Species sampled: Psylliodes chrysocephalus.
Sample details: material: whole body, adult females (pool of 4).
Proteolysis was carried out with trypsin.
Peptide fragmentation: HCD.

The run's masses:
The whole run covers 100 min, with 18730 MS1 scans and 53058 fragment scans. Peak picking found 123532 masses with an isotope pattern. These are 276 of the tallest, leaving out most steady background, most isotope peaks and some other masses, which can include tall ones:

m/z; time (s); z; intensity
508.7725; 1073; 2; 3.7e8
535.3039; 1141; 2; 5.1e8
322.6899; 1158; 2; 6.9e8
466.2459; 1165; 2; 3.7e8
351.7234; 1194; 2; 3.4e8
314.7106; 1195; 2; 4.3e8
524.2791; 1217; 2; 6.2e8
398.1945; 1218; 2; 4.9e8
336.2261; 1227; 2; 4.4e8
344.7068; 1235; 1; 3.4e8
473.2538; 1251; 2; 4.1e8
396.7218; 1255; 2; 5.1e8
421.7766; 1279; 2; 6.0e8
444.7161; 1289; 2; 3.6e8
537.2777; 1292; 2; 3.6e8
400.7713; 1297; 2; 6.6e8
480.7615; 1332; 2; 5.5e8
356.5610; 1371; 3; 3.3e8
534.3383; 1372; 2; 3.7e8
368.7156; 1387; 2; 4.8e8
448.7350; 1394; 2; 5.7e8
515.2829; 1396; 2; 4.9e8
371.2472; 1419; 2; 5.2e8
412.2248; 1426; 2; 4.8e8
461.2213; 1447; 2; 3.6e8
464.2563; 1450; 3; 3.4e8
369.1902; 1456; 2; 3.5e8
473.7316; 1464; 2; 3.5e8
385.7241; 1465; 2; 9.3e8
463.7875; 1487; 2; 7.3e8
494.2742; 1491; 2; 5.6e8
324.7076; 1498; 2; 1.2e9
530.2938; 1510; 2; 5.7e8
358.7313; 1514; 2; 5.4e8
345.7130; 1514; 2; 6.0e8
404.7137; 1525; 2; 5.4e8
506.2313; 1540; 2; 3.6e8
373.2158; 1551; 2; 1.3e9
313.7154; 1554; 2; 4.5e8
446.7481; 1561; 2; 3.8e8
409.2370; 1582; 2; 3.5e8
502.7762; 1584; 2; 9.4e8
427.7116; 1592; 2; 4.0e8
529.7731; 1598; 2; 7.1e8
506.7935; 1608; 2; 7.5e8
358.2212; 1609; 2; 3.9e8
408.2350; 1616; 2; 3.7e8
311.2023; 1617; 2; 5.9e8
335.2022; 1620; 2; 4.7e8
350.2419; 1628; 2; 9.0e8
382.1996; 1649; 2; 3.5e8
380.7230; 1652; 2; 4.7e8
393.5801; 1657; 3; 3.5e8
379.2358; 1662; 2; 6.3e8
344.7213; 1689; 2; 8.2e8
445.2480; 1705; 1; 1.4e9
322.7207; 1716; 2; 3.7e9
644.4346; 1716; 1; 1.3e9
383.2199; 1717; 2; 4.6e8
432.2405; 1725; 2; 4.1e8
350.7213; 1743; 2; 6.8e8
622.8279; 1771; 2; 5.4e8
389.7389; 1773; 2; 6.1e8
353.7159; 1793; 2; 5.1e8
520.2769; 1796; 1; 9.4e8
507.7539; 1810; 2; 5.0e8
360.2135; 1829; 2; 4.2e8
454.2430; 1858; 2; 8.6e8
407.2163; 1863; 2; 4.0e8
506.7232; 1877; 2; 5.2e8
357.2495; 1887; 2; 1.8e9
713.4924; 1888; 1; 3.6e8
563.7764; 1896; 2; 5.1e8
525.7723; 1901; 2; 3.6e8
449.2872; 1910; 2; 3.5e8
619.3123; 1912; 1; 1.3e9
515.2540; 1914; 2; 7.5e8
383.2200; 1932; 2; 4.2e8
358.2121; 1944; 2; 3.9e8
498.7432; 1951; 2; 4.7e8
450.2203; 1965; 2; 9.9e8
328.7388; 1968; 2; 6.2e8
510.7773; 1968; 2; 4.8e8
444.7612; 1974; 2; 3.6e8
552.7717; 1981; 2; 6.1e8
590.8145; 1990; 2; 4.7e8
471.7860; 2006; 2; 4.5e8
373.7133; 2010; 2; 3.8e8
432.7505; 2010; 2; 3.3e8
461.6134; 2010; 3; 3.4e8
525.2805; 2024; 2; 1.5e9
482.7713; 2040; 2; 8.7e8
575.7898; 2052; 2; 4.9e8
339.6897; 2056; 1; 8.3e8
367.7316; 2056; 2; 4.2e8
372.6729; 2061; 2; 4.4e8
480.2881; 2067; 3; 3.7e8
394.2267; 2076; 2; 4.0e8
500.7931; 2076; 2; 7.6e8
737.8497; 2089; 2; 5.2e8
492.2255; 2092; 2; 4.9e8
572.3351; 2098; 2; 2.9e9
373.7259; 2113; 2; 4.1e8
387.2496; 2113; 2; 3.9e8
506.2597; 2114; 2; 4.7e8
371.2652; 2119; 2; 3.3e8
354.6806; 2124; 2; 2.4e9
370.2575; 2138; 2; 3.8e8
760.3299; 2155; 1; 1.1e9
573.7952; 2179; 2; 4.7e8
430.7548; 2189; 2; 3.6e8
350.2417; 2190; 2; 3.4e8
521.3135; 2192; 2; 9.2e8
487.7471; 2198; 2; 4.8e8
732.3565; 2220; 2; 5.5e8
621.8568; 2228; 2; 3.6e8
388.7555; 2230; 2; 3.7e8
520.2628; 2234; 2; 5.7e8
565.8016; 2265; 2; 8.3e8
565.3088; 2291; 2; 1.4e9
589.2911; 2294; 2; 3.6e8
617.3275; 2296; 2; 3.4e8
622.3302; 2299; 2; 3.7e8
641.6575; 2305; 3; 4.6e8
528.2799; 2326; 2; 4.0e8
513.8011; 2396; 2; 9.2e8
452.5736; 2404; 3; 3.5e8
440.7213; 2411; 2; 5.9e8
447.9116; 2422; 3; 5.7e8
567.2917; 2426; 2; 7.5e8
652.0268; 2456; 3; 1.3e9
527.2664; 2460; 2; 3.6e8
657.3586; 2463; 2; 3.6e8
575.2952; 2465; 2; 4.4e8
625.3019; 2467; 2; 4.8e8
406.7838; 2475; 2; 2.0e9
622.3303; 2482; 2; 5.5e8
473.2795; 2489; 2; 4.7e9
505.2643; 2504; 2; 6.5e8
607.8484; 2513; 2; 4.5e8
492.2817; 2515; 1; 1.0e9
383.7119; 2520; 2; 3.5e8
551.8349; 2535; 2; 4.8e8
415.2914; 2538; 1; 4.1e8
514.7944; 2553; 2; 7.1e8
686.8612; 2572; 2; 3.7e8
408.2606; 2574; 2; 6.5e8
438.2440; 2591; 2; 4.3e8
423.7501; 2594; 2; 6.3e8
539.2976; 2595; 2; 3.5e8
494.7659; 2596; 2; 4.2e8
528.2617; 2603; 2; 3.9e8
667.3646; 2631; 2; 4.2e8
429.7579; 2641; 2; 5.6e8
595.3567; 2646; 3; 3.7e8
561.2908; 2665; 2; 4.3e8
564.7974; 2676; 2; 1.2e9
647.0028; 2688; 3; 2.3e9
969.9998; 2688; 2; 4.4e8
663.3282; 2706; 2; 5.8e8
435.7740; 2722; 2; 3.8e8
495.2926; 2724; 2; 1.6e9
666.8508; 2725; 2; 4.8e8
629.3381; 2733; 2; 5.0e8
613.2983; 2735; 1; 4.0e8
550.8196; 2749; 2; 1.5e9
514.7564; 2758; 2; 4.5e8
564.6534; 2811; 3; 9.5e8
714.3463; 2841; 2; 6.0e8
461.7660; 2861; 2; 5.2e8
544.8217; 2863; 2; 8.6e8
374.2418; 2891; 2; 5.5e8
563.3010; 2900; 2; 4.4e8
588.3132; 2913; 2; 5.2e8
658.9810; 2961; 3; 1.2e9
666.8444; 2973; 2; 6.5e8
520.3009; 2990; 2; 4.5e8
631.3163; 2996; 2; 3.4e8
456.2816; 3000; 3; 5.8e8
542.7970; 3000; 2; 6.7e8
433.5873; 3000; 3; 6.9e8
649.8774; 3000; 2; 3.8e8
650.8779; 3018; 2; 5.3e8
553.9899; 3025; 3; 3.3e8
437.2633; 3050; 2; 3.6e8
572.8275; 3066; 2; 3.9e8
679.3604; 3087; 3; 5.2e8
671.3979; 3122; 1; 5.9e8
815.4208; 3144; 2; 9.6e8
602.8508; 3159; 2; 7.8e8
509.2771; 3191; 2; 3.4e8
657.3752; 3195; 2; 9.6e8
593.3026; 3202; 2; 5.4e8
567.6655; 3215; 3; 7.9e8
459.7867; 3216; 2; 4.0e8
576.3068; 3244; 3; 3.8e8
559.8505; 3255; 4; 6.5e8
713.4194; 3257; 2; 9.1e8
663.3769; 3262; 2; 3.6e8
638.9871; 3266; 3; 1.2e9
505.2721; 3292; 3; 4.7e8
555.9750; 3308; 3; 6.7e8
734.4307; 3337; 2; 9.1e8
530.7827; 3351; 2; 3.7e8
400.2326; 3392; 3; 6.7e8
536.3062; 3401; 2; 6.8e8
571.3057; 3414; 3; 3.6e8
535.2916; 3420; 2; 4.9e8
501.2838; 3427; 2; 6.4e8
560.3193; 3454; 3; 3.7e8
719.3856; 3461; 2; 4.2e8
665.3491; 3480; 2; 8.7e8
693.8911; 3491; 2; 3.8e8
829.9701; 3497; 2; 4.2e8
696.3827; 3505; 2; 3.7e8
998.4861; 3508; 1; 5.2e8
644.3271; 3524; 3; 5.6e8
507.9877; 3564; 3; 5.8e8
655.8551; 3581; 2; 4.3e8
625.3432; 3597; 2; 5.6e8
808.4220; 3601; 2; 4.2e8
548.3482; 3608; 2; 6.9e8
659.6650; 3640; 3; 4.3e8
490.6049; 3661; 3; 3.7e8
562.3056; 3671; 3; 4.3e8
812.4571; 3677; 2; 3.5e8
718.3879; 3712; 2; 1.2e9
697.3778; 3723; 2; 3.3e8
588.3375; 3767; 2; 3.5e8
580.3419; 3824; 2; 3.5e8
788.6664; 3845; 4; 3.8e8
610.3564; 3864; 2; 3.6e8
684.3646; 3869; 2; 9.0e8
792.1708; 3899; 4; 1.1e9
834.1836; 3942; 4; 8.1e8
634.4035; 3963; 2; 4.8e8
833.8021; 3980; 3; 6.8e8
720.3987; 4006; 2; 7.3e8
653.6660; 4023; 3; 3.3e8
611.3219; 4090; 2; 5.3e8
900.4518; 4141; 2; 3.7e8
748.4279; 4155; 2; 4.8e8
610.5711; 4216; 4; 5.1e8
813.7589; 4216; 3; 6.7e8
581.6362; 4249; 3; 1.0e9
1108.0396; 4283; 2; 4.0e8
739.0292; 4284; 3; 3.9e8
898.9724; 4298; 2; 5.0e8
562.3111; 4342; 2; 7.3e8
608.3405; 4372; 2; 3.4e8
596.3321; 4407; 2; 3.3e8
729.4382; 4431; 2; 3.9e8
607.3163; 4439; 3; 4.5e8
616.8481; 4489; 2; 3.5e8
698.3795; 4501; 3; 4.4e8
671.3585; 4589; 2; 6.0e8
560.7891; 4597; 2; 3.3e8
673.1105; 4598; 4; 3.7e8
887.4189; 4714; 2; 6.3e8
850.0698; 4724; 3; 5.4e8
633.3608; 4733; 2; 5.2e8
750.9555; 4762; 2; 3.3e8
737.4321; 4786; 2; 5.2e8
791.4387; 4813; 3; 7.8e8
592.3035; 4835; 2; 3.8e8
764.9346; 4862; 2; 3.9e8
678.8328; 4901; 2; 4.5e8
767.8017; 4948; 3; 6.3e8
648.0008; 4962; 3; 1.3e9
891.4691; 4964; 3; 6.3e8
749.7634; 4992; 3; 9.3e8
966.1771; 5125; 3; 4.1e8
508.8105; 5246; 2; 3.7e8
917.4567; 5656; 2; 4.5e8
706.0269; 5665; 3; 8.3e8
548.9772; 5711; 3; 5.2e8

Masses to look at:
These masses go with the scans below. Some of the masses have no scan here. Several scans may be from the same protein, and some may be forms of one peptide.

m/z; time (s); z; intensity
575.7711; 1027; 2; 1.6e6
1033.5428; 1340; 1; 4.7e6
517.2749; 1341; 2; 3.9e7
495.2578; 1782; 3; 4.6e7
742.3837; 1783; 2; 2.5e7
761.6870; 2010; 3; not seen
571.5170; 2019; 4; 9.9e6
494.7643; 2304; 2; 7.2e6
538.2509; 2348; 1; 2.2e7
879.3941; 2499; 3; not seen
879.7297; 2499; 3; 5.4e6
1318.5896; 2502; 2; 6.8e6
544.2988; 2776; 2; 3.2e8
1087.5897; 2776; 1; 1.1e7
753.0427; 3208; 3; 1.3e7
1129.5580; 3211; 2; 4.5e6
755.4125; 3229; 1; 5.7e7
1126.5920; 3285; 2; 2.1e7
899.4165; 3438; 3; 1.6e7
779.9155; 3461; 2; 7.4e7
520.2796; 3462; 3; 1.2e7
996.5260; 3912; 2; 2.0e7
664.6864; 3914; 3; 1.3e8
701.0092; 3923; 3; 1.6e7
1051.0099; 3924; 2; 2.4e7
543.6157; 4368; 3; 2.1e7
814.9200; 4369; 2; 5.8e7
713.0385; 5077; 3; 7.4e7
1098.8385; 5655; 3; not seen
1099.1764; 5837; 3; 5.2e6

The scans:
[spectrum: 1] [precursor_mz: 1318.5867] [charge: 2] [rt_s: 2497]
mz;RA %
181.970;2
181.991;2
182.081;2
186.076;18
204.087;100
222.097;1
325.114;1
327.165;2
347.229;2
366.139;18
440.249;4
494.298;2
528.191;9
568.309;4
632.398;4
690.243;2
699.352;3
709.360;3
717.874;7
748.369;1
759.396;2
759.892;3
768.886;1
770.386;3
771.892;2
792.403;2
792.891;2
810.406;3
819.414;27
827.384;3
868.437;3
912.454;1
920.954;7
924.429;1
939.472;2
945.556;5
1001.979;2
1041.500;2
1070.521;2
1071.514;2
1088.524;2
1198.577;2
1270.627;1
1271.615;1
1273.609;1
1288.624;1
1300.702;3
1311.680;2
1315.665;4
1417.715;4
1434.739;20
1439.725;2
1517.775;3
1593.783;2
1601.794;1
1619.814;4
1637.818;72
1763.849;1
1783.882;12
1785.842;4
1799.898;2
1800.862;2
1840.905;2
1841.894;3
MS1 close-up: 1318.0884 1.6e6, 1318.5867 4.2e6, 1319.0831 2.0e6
Top hit: TPQLQMAGN[+1200.4280]FSIK picked at isotope +1 (prob. 90%)
Source protein: NodB homology domain-containing protein (PSYICH_LOCUS74, A0A9P0CCV0)
Fragment assignments:
HexNAc-H2O oxonium: 186.076
HexNAc oxonium: 204.087
b3: 327.165
y3: 347.229
HexHexNAc oxonium: 366.139
b4: 440.249
y4: 494.298
Hex2HexNAc oxonium: 528.191
b5: 568.309
b6: 699.352
Y0++: 717.874
b7: 770.386
Y1++: 819.414
Y2++: 920.954
b9-NH3: 924.429
Y3++: 1001.979
b10-H2O: 1070.521
b10-NH3: 1071.514
b10: 1088.524
b12-H2O: 1270.627
b12-NH3: 1271.615
b12: 1288.624
y12-H2O: 1315.665
Y0: 1434.739
Y1: 1637.818
Y1+Fuc: 1783.882
Y2: 1840.905
Y2 isotope: 1841.894

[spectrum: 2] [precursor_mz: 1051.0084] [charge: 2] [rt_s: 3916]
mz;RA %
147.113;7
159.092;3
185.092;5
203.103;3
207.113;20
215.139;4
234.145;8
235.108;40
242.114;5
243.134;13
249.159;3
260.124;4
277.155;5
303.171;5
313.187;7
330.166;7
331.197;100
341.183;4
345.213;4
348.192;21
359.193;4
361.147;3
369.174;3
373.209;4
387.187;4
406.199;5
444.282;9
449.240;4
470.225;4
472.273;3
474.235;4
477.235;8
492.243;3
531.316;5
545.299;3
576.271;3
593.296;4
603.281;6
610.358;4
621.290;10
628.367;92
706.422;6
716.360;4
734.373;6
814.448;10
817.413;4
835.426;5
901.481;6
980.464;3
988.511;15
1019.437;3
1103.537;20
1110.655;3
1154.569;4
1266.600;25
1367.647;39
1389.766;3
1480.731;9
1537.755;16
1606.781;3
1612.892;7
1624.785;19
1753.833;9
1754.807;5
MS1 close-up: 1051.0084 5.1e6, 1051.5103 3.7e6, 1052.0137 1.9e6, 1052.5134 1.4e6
Top hit: AYLESGLTYDSSWPSLPSK (prob. 99%)
Source protein: NodB homology domain-containing protein (PSYICH_LOCUS74, A0A9P0CCV0)
Fragment assignments:
y1: 147.113
imm W: 159.092
PS internal: 185.092
a2: 207.113
LT internal: 215.139
y2: 234.145
b2: 235.108
LE internal: 243.134
YL-CO internal: 249.159
YL internal: 277.155
y3-H2O: 313.187
LES internal: 330.166
y3: 331.197
b3: 348.192
SGLT internal: 359.193
LESG internal: 387.187
YLE internal: 406.199
y4: 444.282
a4: 449.240
b4: 477.235
y5: 531.316
a6: 593.296
b6-H2O: 603.281
y6-H2O: 610.358
b6: 621.290
y6: 628.367
b7-H2O: 716.360
b7: 734.373
y7: 814.448
b8-H2O: 817.413
b8: 835.426
y8: 901.481
y9: 988.511
y10: 1103.537
y11: 1266.600
y12: 1367.647
y13: 1480.731
y14: 1537.755
y15-H2O: 1606.781
y15: 1624.785
y16: 1753.833

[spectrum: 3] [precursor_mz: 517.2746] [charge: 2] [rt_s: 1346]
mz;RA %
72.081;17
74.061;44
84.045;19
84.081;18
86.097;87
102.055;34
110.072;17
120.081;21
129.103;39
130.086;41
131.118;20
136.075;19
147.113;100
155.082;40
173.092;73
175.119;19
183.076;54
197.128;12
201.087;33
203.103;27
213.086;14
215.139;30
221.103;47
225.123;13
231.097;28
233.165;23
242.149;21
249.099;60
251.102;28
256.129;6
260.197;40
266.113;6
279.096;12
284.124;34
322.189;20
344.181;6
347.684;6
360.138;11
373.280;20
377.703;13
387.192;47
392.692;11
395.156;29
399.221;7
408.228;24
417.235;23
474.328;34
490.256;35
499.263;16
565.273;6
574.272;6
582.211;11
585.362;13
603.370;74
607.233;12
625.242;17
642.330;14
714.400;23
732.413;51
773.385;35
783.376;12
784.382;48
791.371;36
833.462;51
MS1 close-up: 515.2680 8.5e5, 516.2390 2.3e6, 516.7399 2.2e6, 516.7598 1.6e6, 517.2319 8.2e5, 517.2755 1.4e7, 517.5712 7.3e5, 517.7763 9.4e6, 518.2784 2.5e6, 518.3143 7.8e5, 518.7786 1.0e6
Top hit: EATEETLIK (prob. 99%)
Source protein: NodB homology domain-containing protein (PSYICH_LOCUS74, A0A9P0CCV0)
Fragment assignments:
imm T: 74.061
imm E-H2O: 84.045
imm K-NH3: 84.081
imm L/I: 86.097
a1: 102.055
y1-H2O: 129.103
y1-NH3: 130.086
y1: 147.113
a2: 173.092
b2-H2O: 183.076
TL-H2O internal: 197.128
b2: 201.087
TE-CO internal: 203.103
TE-H2O internal: 213.086
TL internal: 215.139
TE internal: 231.097
y2: 260.197
b3-H2O: 284.124
ETL internal: 344.181
TEE internal: 360.138
y3: 373.280
y7-H2O++: 408.228
y7++: 417.235
y4: 474.328
y5-H2O: 585.362
y5: 603.370
y6-H2O: 714.400
y6: 732.413
y7: 833.462

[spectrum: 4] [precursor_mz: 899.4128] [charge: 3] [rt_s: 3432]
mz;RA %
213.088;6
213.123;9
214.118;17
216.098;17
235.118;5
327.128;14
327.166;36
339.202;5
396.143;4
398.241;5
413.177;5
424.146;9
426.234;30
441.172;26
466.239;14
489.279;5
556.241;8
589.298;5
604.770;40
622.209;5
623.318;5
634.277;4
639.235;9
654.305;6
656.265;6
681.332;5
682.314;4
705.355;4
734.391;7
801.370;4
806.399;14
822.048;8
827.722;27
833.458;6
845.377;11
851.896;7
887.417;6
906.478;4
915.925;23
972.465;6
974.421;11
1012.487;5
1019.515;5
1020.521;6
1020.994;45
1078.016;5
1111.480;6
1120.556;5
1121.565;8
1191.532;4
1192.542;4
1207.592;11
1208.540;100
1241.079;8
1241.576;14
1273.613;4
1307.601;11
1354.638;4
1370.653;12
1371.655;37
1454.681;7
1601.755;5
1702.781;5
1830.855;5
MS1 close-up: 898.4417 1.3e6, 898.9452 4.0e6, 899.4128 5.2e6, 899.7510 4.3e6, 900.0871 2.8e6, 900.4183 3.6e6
Top hit: TNPDNNPIGATFFVPHEYTDYQR (prob. 90%)
Source protein: NodB homology domain-containing protein (PSYICH_LOCUS74, A0A9P0CCV0)
Fragment assignments:
PD internal: 213.088
b2: 216.098
PH internal: 235.118
NPD internal: 327.128
PIGA internal: 339.202
NPDN internal: 441.172
y3: 466.239
y8++: 556.241
y9++: 604.770
b6-NH3: 639.235
y10++: 654.305
b6: 656.265
y5: 682.314
y12++: 801.370
y21+++: 827.722
y6: 845.377
y13++: 851.896
y14++: 887.417
y15++: 915.925
y16++: 972.465
y7: 974.421
y17-NH3++: 1012.487
y17++: 1020.994
y18++: 1078.016
y8: 1111.480
y20++: 1192.542
y9: 1208.540
y21++: 1241.079
y21++ isotope: 1241.576
y10: 1307.601
y11: 1454.681
y12: 1601.755
y13: 1702.781
y15: 1830.855

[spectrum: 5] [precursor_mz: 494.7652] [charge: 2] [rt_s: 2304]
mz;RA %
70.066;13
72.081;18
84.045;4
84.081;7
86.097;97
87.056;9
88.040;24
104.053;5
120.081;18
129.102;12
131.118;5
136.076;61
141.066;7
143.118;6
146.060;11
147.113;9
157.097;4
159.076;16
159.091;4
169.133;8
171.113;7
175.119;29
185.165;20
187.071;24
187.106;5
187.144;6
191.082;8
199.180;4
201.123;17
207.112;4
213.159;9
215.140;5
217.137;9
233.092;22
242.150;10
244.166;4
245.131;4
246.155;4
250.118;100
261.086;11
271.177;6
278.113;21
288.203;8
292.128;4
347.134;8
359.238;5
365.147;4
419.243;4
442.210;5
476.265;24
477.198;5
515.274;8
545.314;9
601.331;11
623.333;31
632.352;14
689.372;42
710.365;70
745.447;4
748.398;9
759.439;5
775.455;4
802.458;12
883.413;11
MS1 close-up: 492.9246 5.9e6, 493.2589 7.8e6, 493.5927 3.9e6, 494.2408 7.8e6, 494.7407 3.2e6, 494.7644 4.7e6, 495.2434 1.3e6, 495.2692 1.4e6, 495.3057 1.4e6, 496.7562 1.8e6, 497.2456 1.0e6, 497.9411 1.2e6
Top hit: GEIGSWLAR (prob. 95%)
Source protein: ATP synthase subunit f, mitochondrial (PSYICH_LOCUS3112, A0A9P0CMG5)
Fragment assignments:
imm E-H2O: 84.045
imm L/I: 86.097
a2: 159.076
imm W: 159.091
y1: 175.119
b2: 187.071
y2: 246.155
y3: 359.238
y4: 545.314
y5: 632.352
y6: 689.372
y7: 802.458

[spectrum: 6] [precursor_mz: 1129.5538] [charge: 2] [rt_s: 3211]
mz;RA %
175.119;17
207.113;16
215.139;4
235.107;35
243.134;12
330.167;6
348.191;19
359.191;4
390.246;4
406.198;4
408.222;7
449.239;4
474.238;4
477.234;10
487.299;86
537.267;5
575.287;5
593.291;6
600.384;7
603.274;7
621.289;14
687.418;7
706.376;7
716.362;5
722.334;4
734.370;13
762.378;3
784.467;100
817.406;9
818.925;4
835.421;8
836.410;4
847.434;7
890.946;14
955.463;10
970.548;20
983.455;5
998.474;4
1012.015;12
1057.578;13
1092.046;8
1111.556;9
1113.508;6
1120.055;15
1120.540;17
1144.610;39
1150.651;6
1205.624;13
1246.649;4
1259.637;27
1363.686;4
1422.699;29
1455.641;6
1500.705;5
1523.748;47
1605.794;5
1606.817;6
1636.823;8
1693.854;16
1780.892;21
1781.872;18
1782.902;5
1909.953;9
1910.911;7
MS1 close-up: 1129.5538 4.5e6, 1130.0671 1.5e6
Top hit: AYLESGLTYDSSWPSLPSKR picked at isotope +1 (prob. 90%)
Source protein: NodB homology domain-containing protein (PSYICH_LOCUS74, A0A9P0CCV0)
Fragment assignments:
y1: 175.119
a2: 207.113
LT internal: 215.139
b2: 235.107
LE internal: 243.134
LES internal: 330.167
b3: 348.191
SGLT internal: 359.191
y3: 390.246
YLE internal: 406.198
a4: 449.239
b4: 477.234
y4: 487.299
a6: 593.291
y5: 600.384
b6-H2O: 603.274
b6: 621.289
y6: 687.418
a7: 706.376
b7-H2O: 716.362
b7: 734.370
y13++: 762.378
y7: 784.467
b8-H2O: 817.406
y14++: 818.925
b8: 835.421
y15++: 847.434
y16++: 890.946
y17++: 955.463
y8: 970.548
b9: 998.474
y18++: 1012.015
y9: 1057.578
b10: 1113.508
parent-H2O++: 1120.055
parent-NH3++: 1120.540
y10: 1144.610
y11: 1259.637
y12: 1422.699
b13-H2O: 1455.641
y13: 1523.748
y14: 1636.823
y15: 1693.854
y16: 1780.892

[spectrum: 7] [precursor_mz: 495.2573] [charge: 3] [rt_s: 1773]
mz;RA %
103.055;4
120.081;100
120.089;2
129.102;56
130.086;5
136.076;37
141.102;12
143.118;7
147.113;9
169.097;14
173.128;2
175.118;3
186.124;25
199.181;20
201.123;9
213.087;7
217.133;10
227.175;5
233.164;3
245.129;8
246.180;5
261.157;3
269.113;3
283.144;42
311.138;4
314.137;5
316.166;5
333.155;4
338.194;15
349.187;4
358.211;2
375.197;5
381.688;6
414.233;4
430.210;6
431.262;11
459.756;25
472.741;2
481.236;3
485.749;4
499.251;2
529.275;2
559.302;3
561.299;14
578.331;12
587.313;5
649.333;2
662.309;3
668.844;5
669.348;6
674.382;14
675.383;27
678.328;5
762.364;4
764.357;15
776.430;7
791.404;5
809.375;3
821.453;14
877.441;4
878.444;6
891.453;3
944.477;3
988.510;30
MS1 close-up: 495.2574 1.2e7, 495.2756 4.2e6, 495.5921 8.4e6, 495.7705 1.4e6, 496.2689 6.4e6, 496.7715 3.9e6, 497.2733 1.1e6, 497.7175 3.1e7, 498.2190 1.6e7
Top hit: FYGKPDTPFGQVK (prob. 99%)
Source protein: ATP synthase subunit f, mitochondrial (PSYICH_LOCUS3112, A0A9P0CMG5)
Fragment assignments:
imm F: 120.081
y1-H2O: 129.102
y1-NH3: 130.086
imm Y: 136.076
y1: 147.113
GK internal: 186.124
PD internal: 213.087
PF-CO internal: 217.133
PF internal: 245.129
y2: 246.180
a2: 283.144
b2: 311.138
PDT internal: 314.137
FGQ internal: 333.155
y6++: 338.194
YGK internal: 349.187
y4-NH3: 414.233
PFGQ internal: 430.210
y4: 431.262
y9-H2O++: 485.749
PFGQV internal: 529.275
y5-NH3: 561.299
y5: 578.331
y11++: 587.313
y12++: 668.844
y12++ isotope: 669.348
y6: 675.383
y7: 776.430
b7: 809.375
y8: 891.453
y9: 988.510

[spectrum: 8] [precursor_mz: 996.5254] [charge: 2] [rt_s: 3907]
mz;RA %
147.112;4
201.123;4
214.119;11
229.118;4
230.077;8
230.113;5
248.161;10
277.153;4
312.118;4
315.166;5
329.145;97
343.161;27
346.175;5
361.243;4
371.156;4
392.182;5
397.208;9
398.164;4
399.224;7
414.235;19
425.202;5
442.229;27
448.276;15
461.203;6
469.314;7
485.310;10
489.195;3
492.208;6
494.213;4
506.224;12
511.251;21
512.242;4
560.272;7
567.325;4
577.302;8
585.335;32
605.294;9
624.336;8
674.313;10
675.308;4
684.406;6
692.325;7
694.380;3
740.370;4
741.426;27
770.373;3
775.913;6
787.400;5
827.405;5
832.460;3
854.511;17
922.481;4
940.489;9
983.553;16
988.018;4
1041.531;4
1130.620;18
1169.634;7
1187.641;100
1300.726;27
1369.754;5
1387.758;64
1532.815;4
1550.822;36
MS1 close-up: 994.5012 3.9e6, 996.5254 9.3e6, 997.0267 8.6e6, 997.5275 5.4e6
Top hit: VNDLYSIGFEIGVHSITK (prob. 99%)
Source protein: NodB homology domain-containing protein (PSYICH_LOCUS74, A0A9P0CCV0)
Fragment assignments:
y1: 147.112
SI internal: 201.123
b2: 214.119
DL internal: 229.118
ND internal: 230.077
y2: 248.161
LY internal: 277.153
b3-NH3: 312.118
b3: 329.145
NDL internal: 343.161
y3: 361.243
DLY internal: 392.182
EIGV internal: 399.224
a4: 414.235
b4-NH3: 425.202
b4: 442.229
y4: 448.276
NDLY internal: 506.224
y5-H2O: 567.325
a5: 577.302
y5: 585.335
b5: 605.294
b6-H2O: 674.313
y6: 684.406
b6: 692.325
y13++: 694.380
y7: 741.426
y14++: 775.913
b7-H2O: 787.400
y15++: 832.460
y8: 854.511
y9: 983.553
parent-NH3++: 988.018
y10: 1130.620
y11-H2O: 1169.634
y11: 1187.641
y12: 1300.726
y13-H2O: 1369.754
y13: 1387.758
y14-H2O: 1532.815
y14: 1550.822

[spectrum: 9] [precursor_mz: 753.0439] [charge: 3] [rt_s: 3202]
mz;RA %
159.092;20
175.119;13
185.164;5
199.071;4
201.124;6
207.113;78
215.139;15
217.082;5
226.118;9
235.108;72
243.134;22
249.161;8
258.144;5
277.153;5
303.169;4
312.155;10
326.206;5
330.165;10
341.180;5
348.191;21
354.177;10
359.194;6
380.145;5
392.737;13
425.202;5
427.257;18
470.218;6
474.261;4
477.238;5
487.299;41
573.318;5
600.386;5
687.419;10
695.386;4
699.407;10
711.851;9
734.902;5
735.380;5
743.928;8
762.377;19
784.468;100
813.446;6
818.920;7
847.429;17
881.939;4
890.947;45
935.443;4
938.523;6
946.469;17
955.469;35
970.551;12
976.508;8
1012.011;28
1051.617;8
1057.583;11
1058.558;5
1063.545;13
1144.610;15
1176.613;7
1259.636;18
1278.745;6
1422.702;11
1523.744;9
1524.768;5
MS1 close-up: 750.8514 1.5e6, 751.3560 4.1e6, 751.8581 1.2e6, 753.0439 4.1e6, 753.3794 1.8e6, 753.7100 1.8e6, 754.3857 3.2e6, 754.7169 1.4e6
Against scan 2, the neutral mass is about 156.11 Da heavier. Recurring here: scan 2's b2, b3 and b4. Shifted by that mass: scan 2's y3 to 487.299 (y4 here), y4 to 600.386 (y5 here), y5 to 687.419 (y6 here), y6 to 784.468 (y7 here), y7 to 970.551 (y8 here).
Top hit: AYLESGLTYDSSWPSLPSKR (prob. 99%)
Source protein: NodB homology domain-containing protein (PSYICH_LOCUS74, A0A9P0CCV0)
Fragment assignments:
imm W: 159.092
y1: 175.119
ES-H2O internal: 199.071
SL internal: 201.124
a2: 207.113
LT internal: 215.139
ES internal: 217.082
b2: 235.108
LE internal: 243.134
YL-CO internal: 249.161
SGL internal: 258.144
YL internal: 277.153
LES-H2O internal: 312.155
LES internal: 330.165
b3: 348.191
SGLT internal: 359.194
TYD internal: 380.145
y7++: 392.737
b4: 477.238
y4: 487.299
y5: 600.386
y6: 687.419
y12++: 711.851
y13++: 762.377
y7: 784.468
y14++: 818.920
y15++: 847.429
y16-H2O++: 881.939
y16++: 890.947
y17-H2O++: 946.469
y17++: 955.469
y8: 970.551
y18++: 1012.011
y9: 1057.583
y10: 1144.610
y11: 1259.636
y12: 1422.702
y13: 1523.744

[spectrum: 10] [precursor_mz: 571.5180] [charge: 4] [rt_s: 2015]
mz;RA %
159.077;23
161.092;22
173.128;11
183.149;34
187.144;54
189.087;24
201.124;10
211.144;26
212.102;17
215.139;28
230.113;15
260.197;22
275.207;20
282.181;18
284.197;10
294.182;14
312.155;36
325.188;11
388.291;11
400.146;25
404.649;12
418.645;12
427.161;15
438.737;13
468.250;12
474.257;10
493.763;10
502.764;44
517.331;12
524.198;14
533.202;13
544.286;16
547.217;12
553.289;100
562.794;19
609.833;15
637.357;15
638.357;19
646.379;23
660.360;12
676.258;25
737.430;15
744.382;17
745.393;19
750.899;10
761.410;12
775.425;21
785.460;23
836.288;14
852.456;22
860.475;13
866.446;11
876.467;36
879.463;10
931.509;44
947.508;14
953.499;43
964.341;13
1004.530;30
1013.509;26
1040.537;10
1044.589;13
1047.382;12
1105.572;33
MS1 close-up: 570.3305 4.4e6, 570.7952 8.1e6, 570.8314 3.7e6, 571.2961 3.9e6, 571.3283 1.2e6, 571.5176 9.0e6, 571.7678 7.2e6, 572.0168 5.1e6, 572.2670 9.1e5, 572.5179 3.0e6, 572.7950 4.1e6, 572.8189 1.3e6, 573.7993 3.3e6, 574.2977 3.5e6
Top hit: MMHFEC[+57.0215]QTITGATEEEIKK (prob. 99%)
Source protein: Uncharacterized protein (PSYICH_LOCUS7881, A0A9P0G9J8)
Fragment assignments:
TG internal: 159.077
TI-CO internal: 187.144
QT-H2O internal: 212.102
TI internal: 215.139
QT internal: 230.113
y2: 275.207
y3: 388.291
b3: 400.146
b6++: 418.645
y7++: 438.737
y8++: 474.257
y9-H2O++: 493.763
y9++: 502.764
y4: 517.331
b8-H2O++: 524.198
b8++: 533.202
y10-H2O++: 544.286
b4: 547.217
y10++: 553.289
y11++: 609.833
y5: 646.379
y12++: 660.360
b5: 676.258
y6: 775.425
b6: 836.288
y7: 876.467
y8: 947.508
b7: 964.341
y9: 1004.530
b8-H2O: 1047.382
y10: 1105.572

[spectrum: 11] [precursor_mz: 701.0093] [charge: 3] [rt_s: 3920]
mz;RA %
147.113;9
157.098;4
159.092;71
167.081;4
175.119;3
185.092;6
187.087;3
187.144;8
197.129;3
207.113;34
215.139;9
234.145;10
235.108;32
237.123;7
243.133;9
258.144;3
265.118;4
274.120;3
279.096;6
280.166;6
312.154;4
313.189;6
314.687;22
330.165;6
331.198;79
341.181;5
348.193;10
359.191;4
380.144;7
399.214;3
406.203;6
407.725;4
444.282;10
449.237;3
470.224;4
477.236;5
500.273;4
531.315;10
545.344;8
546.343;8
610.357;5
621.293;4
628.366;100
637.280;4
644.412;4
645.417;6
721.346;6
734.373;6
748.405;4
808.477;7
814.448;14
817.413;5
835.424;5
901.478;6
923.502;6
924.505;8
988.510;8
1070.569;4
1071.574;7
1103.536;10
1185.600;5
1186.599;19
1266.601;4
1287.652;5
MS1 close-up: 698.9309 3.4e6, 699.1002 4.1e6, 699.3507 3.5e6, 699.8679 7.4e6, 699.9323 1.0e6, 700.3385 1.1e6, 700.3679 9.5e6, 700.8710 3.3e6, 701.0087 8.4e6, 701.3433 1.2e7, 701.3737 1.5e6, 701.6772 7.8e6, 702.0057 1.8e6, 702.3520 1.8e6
The same neutral mass as scan 2, at another charge and at about the same time. Recurring here: scan 2's y4, y5, y6, y7, y8, y9, y10 and y11.
Top hit: AYLESGLTYDSSWPSLPSK (prob. 99%)
Source protein: NodB homology domain-containing protein (PSYICH_LOCUS74, A0A9P0CCV0)
Fragment assignments:
y1: 147.113
y3-H2O++: 157.098
imm W: 159.092
PS-H2O internal: 167.081
PS internal: 185.092
LT-CO internal: 187.144
LT-H2O internal: 197.129
a2: 207.113
LT internal: 215.139
y2: 234.145
b2: 235.108
TY-CO internal: 237.123
LE internal: 243.133
SGL internal: 258.144
TY internal: 265.118
SW internal: 274.120
YD internal: 279.096
LES-H2O internal: 312.154
y3-H2O: 313.189
y6++: 314.687
LES internal: 330.165
y3: 331.198
b3: 348.193
SGLT internal: 359.191
TYD internal: 380.144
y7-NH3++: 399.214
y7++: 407.725
y4: 444.282
a4: 449.237
b4: 477.236
y5: 531.315
y6-H2O: 610.357
b6: 621.293
y6: 628.366
b7: 734.373
y7: 814.448
b8-H2O: 817.413
b8: 835.424
y8: 901.478
y9: 988.510
y10: 1103.536
y11: 1266.601

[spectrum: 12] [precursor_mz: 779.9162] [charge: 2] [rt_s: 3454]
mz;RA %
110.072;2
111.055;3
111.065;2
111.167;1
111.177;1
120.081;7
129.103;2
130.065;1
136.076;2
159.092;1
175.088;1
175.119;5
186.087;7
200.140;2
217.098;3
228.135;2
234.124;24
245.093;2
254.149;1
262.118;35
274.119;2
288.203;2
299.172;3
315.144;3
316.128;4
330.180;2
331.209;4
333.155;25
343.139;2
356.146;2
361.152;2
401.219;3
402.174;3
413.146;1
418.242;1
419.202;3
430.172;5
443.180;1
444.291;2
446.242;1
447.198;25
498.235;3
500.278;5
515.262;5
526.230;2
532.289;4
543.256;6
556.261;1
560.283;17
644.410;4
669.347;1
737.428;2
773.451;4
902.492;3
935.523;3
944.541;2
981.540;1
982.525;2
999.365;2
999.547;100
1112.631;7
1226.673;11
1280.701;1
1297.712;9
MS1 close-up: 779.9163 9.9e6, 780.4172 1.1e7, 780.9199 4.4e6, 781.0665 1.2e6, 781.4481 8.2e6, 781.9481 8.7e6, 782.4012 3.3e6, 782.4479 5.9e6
Top hit: NFANIPEESIIGVR (prob. 99%)
Source protein: NodB homology domain-containing protein (PSYICH_LOCUS74, A0A9P0CCV0)
Fragment assignments:
imm F: 120.081
y1: 175.119
AN internal: 186.087
NI-CO internal: 200.140
NI internal: 228.135
a2: 234.124
b2-NH3: 245.093
b2: 262.118
ANI internal: 299.172
b3-H2O: 315.144
b3-NH3: 316.128
y3: 331.209
b3: 333.155
PEE internal: 356.146
a4: 419.202
b4-NH3: 430.172
PEES internal: 443.180
y4: 444.291
FANI internal: 446.242
b4: 447.198
y9++: 500.278
a5: 532.289
b5-NH3: 543.256
PEESI internal: 556.261
b5: 560.283
y6: 644.410
PEESII internal: 669.347
y7: 773.451
y8: 902.492
y9-H2O: 981.540
y9-NH3: 982.525
y9: 999.547
y10: 1112.631
y11: 1226.673
y12: 1297.712

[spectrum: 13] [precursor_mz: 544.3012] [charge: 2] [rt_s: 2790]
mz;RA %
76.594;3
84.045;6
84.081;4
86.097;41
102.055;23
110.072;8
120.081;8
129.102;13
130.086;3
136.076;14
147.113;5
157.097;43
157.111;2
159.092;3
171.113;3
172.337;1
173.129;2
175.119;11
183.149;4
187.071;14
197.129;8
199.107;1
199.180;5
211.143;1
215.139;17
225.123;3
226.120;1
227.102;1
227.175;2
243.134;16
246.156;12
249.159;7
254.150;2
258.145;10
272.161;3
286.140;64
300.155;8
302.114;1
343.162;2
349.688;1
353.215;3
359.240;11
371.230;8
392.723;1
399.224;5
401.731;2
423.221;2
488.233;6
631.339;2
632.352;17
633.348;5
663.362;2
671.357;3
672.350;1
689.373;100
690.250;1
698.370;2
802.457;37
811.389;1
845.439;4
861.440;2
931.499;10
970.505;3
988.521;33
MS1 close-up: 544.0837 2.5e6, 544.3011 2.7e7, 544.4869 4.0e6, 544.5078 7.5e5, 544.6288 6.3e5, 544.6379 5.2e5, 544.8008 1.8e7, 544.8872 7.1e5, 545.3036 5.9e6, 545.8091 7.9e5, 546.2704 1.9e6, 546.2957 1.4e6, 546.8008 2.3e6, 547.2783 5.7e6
Compared with scan 5, the neutral mass is about 99.07 Da heavier. Shared peaks include scan 5's y1, y2, y3, y5, y6 and y7. Shifted by that mass: that scan's b2 to 286.140 (b3 here).
Top hit: VGEIGSWLAR (prob. 99%)
Source protein: ATP synthase subunit f, mitochondrial (PSYICH_LOCUS3112, A0A9P0CMG5)
Fragment assignments:
imm E-H2O: 84.045
imm L/I: 86.097
imm E: 102.055
a2: 129.102
b2: 157.097
imm W: 159.092
IG internal: 171.113
y1: 175.119
GE internal: 187.071
EI-CO internal: 215.139
EI-H2O internal: 225.123
EI internal: 243.134
y2: 246.156
a3: 258.145
b3: 286.140
GEI internal: 300.155
y3: 359.240
a4: 371.230
y7-H2O++: 392.723
b4: 399.224
y7++: 401.731
y5: 632.352
y6-H2O: 671.357
y6-NH3: 672.350
y6: 689.373
y7: 802.457
y8: 931.499
y9-H2O: 970.505
y9: 988.521

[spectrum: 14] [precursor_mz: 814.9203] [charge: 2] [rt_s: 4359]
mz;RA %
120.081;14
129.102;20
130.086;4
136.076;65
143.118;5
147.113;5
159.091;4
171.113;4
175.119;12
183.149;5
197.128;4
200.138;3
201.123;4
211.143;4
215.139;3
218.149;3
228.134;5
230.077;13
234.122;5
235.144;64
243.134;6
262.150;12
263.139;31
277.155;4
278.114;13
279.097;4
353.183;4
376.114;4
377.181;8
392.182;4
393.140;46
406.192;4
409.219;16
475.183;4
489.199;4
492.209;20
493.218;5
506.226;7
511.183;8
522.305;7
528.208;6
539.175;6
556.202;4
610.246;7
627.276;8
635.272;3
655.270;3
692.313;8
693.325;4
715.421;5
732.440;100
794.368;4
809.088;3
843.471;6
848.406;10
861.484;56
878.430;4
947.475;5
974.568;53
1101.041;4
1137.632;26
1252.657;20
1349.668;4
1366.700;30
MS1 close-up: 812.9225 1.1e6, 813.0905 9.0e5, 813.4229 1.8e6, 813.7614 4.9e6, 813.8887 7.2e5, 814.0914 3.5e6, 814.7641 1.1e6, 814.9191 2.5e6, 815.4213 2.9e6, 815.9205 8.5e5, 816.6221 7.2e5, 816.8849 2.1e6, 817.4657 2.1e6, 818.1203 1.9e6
Top hit: VYNDYLEPLLFSR (prob. 99%)
Source protein: NodB homology domain-containing protein (PSYICH_LOCUS74, A0A9P0CCV0)
Fragment assignments:
imm F: 120.081
imm Y: 136.076
y1: 175.119
PL-CO internal: 183.149
PL internal: 211.143
LE-CO internal: 215.139
ND internal: 230.077
a2: 235.144
LE internal: 243.134
y2: 262.150
b2: 263.139
YL internal: 277.155
YN internal: 278.114
DY internal: 279.097
b3: 377.181
DYL internal: 392.182
YND internal: 393.140
y3: 409.219
b4-NH3: 475.183
b4: 492.209
NDYL internal: 506.226
y4: 522.305
YNDY internal: 556.202
a5: 627.276
b5: 655.270
y6: 732.440
y7-H2O: 843.471
y7: 861.484
y8: 974.568
y9: 1137.632
y10: 1252.657
b11-H2O: 1349.668
y11: 1366.700

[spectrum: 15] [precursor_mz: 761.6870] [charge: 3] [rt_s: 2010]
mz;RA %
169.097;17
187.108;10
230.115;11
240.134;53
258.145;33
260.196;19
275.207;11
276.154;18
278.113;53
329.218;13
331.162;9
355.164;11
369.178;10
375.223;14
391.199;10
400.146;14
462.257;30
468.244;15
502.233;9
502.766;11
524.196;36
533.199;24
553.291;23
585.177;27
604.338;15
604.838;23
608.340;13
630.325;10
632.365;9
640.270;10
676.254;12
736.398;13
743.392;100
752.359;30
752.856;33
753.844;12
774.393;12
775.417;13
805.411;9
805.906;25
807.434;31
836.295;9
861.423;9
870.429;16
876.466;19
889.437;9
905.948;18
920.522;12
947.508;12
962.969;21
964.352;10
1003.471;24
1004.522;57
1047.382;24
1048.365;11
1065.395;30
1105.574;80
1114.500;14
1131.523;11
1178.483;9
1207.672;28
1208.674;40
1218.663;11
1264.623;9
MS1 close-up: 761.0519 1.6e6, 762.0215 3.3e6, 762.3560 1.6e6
Same neutral mass as scan 10, in a different charge state and at about the same time. Recurring here: that scan's y2, y6, y7, y8, y9, y9++, y10 and y10++.
Top hit: MMHFEC[+57.0215]QTITGATEEEIKK (prob. 99%)
Source protein: Uncharacterized protein (PSYICH_LOCUS7881, A0A9P0G9J8)
Fragment assignments:
TGA internal: 230.115
y2: 275.207
TGAT internal: 331.162
b3: 400.146
y9++: 502.766
b8-H2O++: 524.196
b8++: 533.199
y10++: 553.291
b10++: 640.270
b5: 676.254
y6: 775.417
b6: 836.295
y7: 876.466
y8: 947.508
b7: 964.352
y9: 1004.522
b8-H2O: 1047.382
b8-NH3: 1048.365
b8: 1065.395
y10: 1105.574
b9: 1178.483
y11: 1218.663

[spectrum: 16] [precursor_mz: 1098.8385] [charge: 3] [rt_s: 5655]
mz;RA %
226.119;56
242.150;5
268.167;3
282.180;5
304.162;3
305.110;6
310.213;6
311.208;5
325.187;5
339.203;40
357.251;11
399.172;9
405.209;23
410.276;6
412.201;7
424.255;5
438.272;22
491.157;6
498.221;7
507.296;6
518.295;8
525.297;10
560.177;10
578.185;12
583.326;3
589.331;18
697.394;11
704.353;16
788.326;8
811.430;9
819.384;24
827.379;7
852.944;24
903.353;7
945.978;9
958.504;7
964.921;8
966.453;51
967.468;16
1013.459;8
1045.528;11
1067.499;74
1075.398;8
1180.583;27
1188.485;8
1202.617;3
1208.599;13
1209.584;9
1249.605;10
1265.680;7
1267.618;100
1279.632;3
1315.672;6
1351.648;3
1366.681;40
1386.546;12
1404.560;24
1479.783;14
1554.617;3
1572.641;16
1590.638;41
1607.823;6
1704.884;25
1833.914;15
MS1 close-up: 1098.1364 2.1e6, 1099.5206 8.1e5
Top hit: C[+57.0215]SN[+0.9840]GASPLDGDLSEWPQLVSLTFDDAITER (prob. 95%)
Source protein: NodB homology domain-containing protein (PSYICH_LOCUS74, A0A9P0CCV0)
Fragment assignments:
PQ internal: 226.119
QL internal: 242.150
y2: 304.162
PQL internal: 339.203
y3: 405.209
WPQ internal: 412.201
PQLV internal: 438.272
b5: 491.157
PLDGD internal: 498.221
y4: 518.295
b6-H2O: 560.177
b6: 578.185
y5: 589.331
y6: 704.353
b8: 788.326
y7: 819.384
y15++: 852.944
b9: 903.353
y16++: 945.978
y8: 966.453
y9: 1067.499
b11: 1075.398
y10: 1180.583
b12: 1188.485
y11-H2O: 1249.605
y11: 1267.618
y12: 1366.681
b14-H2O: 1386.546
b14: 1404.560
y13: 1479.783
b15-H2O: 1572.641
b15: 1590.638
y14: 1607.823
y15: 1704.884

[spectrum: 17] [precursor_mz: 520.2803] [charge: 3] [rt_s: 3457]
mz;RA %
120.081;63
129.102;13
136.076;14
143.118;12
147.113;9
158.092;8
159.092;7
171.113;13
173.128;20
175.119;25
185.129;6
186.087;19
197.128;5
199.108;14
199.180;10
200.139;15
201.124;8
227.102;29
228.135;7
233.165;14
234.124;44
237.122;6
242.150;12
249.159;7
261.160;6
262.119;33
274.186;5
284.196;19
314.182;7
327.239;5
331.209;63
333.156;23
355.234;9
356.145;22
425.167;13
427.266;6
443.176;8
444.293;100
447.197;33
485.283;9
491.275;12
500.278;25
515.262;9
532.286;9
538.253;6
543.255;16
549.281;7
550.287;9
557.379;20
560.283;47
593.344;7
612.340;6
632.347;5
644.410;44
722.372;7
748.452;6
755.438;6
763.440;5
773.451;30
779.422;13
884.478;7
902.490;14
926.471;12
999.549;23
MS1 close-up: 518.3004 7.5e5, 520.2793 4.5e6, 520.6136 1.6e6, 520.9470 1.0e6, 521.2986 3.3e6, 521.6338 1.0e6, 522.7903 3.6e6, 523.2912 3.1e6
Same neutral mass as scan 12, in a different charge state and at about the same time. The peaks in common include scan 12's y1, y3, y4, y6, y7, y8, y9 and y9++.
Top hit: NFANIPEESIIGVR (prob. 99%)
Source protein: NodB homology domain-containing protein (PSYICH_LOCUS74, A0A9P0CCV0)
Fragment assignments:
imm F: 120.081
IG-CO internal: 143.118
y1-NH3: 158.092
IG internal: 171.113
SI-CO internal: 173.128
y1: 175.119
AN internal: 186.087
PE-CO internal: 199.108
NI-CO internal: 200.139
SI internal: 201.124
PE internal: 227.102
NI internal: 228.135
a2: 234.124
b2: 262.119
y2: 274.186
IIG internal: 284.196
y3-NH3: 314.182
y3: 331.209
b3: 333.156
PEE internal: 356.145
y4-NH3: 427.266
PEES internal: 443.176
y4: 444.293
b4: 447.197
y9-H2O++: 491.275
y9++: 500.278
a5: 532.286
b5-NH3: 543.255
y5: 557.379
b5: 560.283
y6: 644.410
y7-H2O: 755.438
y7: 773.451
y8-H2O: 884.478
y8: 902.490
y9: 999.549

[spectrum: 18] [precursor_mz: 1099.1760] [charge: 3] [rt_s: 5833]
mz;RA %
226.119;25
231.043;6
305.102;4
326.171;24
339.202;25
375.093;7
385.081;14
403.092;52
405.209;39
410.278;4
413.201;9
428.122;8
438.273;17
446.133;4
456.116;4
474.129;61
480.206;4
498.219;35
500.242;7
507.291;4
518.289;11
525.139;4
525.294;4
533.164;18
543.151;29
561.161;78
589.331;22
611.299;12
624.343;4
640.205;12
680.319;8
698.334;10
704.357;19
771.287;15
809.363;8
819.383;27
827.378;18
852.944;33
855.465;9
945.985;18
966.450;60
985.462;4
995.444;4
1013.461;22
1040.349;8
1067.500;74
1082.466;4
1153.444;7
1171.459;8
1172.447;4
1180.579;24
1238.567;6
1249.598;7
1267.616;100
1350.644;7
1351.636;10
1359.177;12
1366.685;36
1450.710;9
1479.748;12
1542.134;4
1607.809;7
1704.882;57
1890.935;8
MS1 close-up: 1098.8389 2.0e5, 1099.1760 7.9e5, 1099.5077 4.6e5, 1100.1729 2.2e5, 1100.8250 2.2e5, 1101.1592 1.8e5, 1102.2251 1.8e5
Top hit: C[+57.0215]SN[+0.9840]GASPLDGDLSEWPQLVSLTFDDAITER picked at isotope +1 (prob. 90%)
Source protein: NodB homology domain-containing protein (PSYICH_LOCUS74, A0A9P0CCV0)
Fragment assignments:
PQ internal: 226.119
PLD internal: 326.171
PQL internal: 339.202
b4-NH3: 403.092
y3: 405.209
SPLD internal: 413.201
PQLV internal: 438.273
b5-NH3: 474.129
PLDGD internal: 498.219
y4: 518.289
b6-NH3: 561.161
y5: 589.331
PLDGDL internal: 611.299
y6: 704.357
y7: 819.383
y15++: 852.944
y16++: 945.985
y8: 966.450
y9: 1067.500
b12-NH3: 1171.459
y10: 1180.579
y11-H2O: 1249.598
y11: 1267.616
y24-NH3++: 1350.644
y24++: 1359.177
y12: 1366.685
y15: 1704.882

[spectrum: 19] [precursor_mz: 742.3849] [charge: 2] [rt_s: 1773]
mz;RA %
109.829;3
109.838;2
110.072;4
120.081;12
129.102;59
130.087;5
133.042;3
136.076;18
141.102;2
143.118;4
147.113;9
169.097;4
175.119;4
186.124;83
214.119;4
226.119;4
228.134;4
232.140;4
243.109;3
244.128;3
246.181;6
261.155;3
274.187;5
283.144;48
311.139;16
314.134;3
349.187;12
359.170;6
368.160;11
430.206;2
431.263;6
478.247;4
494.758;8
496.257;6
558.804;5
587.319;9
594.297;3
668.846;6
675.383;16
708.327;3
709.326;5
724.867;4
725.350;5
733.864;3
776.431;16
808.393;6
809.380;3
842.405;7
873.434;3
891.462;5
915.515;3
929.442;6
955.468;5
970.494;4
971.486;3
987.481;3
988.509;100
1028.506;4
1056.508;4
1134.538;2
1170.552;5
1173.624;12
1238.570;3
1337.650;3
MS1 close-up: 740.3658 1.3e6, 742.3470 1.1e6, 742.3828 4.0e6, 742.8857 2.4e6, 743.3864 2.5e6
Same neutral mass as scan 7, at another charge and at about the same time. Shared peaks include that scan's y2, y4, y6, y7, y8, y9, y11++ and y12++.
Top hit: FYGKPDTPFGQVK (prob. 99%)
Source protein: ATP synthase subunit f, mitochondrial (PSYICH_LOCUS3112, A0A9P0CMG5)
Fragment assignments:
imm F: 120.081
y1-H2O: 129.102
y1-NH3: 130.087
imm Y: 136.076
y1: 147.113
GK internal: 186.124
QV internal: 228.134
y2: 246.181
a2: 283.144
b2: 311.139
PDT internal: 314.134
YGK internal: 349.187
b3: 368.160
PFGQ internal: 430.206
y4: 431.263
b4-H2O: 478.247
y9++: 494.758
b4: 496.257
y10++: 558.804
y11++: 587.319
y12++: 668.846
y6: 675.383
b6: 708.327
parent-NH3++: 733.864
y7: 776.431
b7: 809.380
y8-H2O: 873.434
y8: 891.462
y9-H2O: 970.494
y9-NH3: 971.486
y9: 988.509
y11: 1173.624
b11: 1238.570
b12: 1337.650

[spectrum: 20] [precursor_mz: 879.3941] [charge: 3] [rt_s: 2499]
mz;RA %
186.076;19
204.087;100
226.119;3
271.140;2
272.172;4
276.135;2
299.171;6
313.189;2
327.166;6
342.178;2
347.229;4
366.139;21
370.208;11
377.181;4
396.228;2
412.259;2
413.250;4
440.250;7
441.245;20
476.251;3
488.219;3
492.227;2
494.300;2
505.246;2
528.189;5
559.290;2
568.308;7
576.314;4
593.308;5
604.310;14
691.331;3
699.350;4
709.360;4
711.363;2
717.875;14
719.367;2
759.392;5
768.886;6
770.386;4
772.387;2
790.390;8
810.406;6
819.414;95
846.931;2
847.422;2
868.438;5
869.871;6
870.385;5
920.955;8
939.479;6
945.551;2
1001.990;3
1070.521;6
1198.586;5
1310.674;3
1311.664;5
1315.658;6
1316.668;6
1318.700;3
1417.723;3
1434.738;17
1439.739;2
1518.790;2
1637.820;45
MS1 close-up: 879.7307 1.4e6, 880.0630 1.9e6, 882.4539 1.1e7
Top hit: TPQLQMAGNFSIK plus an N-glycan near 1200 Da; its composition is open, taking the precursor as the M+1 isotope peak (prob. 90%)
Source protein: NodB homology domain-containing protein (PSYICH_LOCUS74, A0A9P0CCV0)
Fragment assignments:
HexNAc-H2O oxonium: 186.076
HexNAc oxonium: 204.087
PQ internal: 226.119
a3: 299.171
b3: 327.166
y3: 347.229
HexHexNAc oxonium: 366.139
QLQ internal: 370.208
a4: 412.259
b4: 440.250
y4: 494.300
Hex2HexNAc oxonium: 528.189
b5: 568.308
b6: 699.350
Y0++: 717.875
y7-NH3: 719.367
b7: 770.386
Y1++: 819.414
Y2++: 920.955
y12-NH3: 1316.668
Y0: 1434.738
Y1: 1637.820

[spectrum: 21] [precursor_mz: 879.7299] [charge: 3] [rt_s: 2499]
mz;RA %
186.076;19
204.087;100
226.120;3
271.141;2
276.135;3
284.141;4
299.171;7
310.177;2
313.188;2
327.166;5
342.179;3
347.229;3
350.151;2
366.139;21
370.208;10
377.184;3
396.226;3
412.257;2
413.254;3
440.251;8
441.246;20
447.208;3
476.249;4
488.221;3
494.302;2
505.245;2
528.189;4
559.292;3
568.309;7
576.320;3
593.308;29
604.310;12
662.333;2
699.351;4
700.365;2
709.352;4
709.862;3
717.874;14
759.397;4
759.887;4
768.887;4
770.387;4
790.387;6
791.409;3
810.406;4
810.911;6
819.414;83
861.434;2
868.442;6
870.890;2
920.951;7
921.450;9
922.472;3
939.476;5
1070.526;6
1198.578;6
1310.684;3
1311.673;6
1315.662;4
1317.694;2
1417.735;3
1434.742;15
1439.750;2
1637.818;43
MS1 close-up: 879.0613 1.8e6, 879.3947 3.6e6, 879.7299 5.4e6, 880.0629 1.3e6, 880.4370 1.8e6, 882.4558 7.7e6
Top hit: TPQLQMAGNFSIK plus an N-glycan near 1200 Da; its composition is open, taking the precursor as the M+2 isotope peak (prob. 90%)
Source protein: NodB homology domain-containing protein (PSYICH_LOCUS74, A0A9P0CCV0)
Fragment assignments:
HexNAc-H2O oxonium: 186.076
HexNAc oxonium: 204.087
PQ internal: 226.120
a3: 299.171
b3: 327.166
y3: 347.229
HexHexNAc oxonium: 366.139
QLQ internal: 370.208
a4: 412.257
b4: 440.251
y4: 494.302
Hex2HexNAc oxonium: 528.189
b5: 568.309
b6: 699.351
Y0++: 717.874
b7: 770.387
Y1++: 819.414
Y2++: 920.951
Y2++ isotope: 921.450
Y0: 1434.742
Y1: 1637.818

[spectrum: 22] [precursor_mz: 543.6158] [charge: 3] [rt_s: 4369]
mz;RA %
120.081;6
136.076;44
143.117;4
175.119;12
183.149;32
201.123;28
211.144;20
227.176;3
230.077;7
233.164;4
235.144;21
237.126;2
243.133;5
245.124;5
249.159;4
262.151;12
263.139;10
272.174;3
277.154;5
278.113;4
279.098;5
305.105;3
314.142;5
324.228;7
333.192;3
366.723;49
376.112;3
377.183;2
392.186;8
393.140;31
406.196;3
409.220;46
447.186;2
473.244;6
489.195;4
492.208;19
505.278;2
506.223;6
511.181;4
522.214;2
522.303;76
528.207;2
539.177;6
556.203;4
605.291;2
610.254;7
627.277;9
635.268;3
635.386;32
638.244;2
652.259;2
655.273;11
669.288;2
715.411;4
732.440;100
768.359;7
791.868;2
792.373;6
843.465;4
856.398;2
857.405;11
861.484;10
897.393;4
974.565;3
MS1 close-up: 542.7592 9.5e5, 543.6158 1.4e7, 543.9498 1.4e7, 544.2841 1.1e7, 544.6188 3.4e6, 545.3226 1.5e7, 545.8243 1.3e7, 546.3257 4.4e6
Same neutral mass as scan 14, in a different charge state and at about the same time. Shared peaks include scan 14's b5, y1, y2, y3, y4, y6, y7 and y8.
Top hit: VYNDYLEPLLFSR (prob. 99%)
Source protein: NodB homology domain-containing protein (PSYICH_LOCUS74, A0A9P0CCV0)
Fragment assignments:
imm F: 120.081
imm Y: 136.076
y1: 175.119
PL-CO internal: 183.149
PL internal: 211.144
LL internal: 227.176
ND internal: 230.077
a2: 235.144
LE internal: 243.133
YL-CO internal: 249.159
y2: 262.151
b2: 263.139
YL internal: 277.154
YN internal: 278.113
DY internal: 279.098
PLL internal: 324.228
y6++: 366.723
b3: 377.183
YND internal: 393.140
YLE internal: 406.196
y3: 409.220
b4: 492.208
y4-NH3: 505.278
NDYL internal: 506.223
y4: 522.303
YNDY internal: 556.203
a5: 627.277
y5: 635.386
b5-NH3: 638.244
b5: 655.273
y6-NH3: 715.411
y6: 732.440
b6: 768.359
y7-H2O: 843.465
y7: 861.484
b7: 897.393
y8: 974.565

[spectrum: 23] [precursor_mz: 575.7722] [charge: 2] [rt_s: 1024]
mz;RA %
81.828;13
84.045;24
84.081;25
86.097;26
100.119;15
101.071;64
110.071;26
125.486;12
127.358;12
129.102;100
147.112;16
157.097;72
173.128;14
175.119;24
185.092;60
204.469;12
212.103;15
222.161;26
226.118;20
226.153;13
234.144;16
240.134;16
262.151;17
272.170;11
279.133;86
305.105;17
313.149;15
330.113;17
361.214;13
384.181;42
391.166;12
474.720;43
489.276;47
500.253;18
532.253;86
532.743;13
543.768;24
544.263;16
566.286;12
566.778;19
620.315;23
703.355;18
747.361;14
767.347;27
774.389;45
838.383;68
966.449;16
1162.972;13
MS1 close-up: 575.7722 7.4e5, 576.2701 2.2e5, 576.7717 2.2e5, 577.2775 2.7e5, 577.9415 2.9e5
Top hit: SPQAM[+15.9949]MGAVSR (prob. 95%)
Source protein: ATP synthase subunit f, mitochondrial (PSYICH_LOCUS3112, A0A9P0CMG5)
Fragment assignments:
imm Q-NH3: 84.045
imm Q: 101.071
a2: 157.097
y1: 175.119
b2: 185.092
PQ internal: 226.118
y2: 262.151
b3: 313.149
y3: 361.214
b4: 384.181
y9-H2O++: 474.720
y5: 489.276
y10-CH4SO++: 500.253
y10++: 532.253
parent-CH4SO++: 543.768
y6: 620.315
y7-CH4SO: 703.355
y7: 767.347
y8-CH4SO: 774.389
y8: 838.383
y9: 966.449

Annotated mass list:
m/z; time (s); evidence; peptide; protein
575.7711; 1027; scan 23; SPQAM[+15.9949]MGAVSR; ATP synthase subunit f, mitochondrial (A0A9P0CMG5)
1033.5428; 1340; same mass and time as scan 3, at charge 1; EATEETLIK; NodB homology domain-containing protein (A0A9P0CCV0)
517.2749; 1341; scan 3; EATEETLIK; NodB homology domain-containing protein (A0A9P0CCV0)
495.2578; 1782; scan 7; FYGKPDTPFGQVK; ATP synthase subunit f, mitochondrial (A0A9P0CMG5)
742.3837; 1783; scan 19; FYGKPDTPFGQVK; ATP synthase subunit f, mitochondrial (A0A9P0CMG5)
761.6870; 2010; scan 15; MMHFEC[+57.0215]QTITGATEEEIKK; Uncharacterized protein (A0A9P0G9J8)
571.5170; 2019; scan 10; MMHFEC[+57.0215]QTITGATEEEIKK; Uncharacterized protein (A0A9P0G9J8)
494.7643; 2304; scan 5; GEIGSWLAR; ATP synthase subunit f, mitochondrial (A0A9P0CMG5)
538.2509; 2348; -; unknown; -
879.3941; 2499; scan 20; TPQLQMAGNFSIK with an N-glycan of about 1200 Da, composition not settled, taking the precursor as the M+1 isotope peak; NodB homology domain-containing protein (A0A9P0CCV0)
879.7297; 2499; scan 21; TPQLQMAGNFSIK, glycosylated (about 1200 Da of glycan, composition uncertain), taking the precursor as the M+2 isotope peak; NodB homology domain-containing protein (A0A9P0CCV0)
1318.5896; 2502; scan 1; TPQLQMAGN[+1200.4280]FSIK picked at isotope +1; NodB homology domain-containing protein (A0A9P0CCV0)
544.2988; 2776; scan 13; VGEIGSWLAR; ATP synthase subunit f, mitochondrial (A0A9P0CMG5)
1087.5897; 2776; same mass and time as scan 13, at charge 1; VGEIGSWLAR; ATP synthase subunit f, mitochondrial (A0A9P0CMG5)
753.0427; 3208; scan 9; AYLESGLTYDSSWPSLPSKR; NodB homology domain-containing protein (A0A9P0CCV0)
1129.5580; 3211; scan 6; AYLESGLTYDSSWPSLPSKR picked at isotope +1; NodB homology domain-containing protein (A0A9P0CCV0)
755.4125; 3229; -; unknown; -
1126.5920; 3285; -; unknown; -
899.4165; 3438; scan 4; TNPDNNPIGATFFVPHEYTDYQR; NodB homology domain-containing protein (A0A9P0CCV0)
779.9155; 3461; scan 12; NFANIPEESIIGVR; NodB homology domain-containing protein (A0A9P0CCV0)
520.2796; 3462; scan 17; NFANIPEESIIGVR; NodB homology domain-containing protein (A0A9P0CCV0)
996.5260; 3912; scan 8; VNDLYSIGFEIGVHSITK; NodB homology domain-containing protein (A0A9P0CCV0)
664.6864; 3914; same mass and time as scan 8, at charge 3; VNDLYSIGFEIGVHSITK; NodB homology domain-containing protein (A0A9P0CCV0)
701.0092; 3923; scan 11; AYLESGLTYDSSWPSLPSK; NodB homology domain-containing protein (A0A9P0CCV0)
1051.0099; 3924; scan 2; AYLESGLTYDSSWPSLPSK; NodB homology domain-containing protein (A0A9P0CCV0)
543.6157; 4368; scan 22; VYNDYLEPLLFSR; NodB homology domain-containing protein (A0A9P0CCV0)
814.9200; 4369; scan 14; VYNDYLEPLLFSR; NodB homology domain-containing protein (A0A9P0CCV0)
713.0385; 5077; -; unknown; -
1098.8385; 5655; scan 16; C[+57.0215]SN[+0.9840]GASPLDGDLSEWPQLVSLTFDDAITER; NodB homology domain-containing protein (A0A9P0CCV0)
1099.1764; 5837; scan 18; C[+57.0215]SN[+0.9840]GASPLDGDLSEWPQLVSLTFDDAITER picked at isotope +1; NodB homology domain-containing protein (A0A9P0CCV0)

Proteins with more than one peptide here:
- Scans 1, 2, 3, 4, 6, 8, 9, 11, 12, 14, 16, 17, 18, 20, 21 and 22: 9 peptides of NodB homology domain-containing protein (PSYICH_LOCUS74, A0A9P0CCV0). These scans cover residues 37-120, 129-137 and 148-194 of its 372 residues.
- Scans 5, 7, 13, 19 and 23: 4 peptides of ATP synthase subunit f, mitochondrial (PSYICH_LOCUS3112, A0A9P0CMG5). These scans cover residues 23-45 and 49-59 of its 107 residues.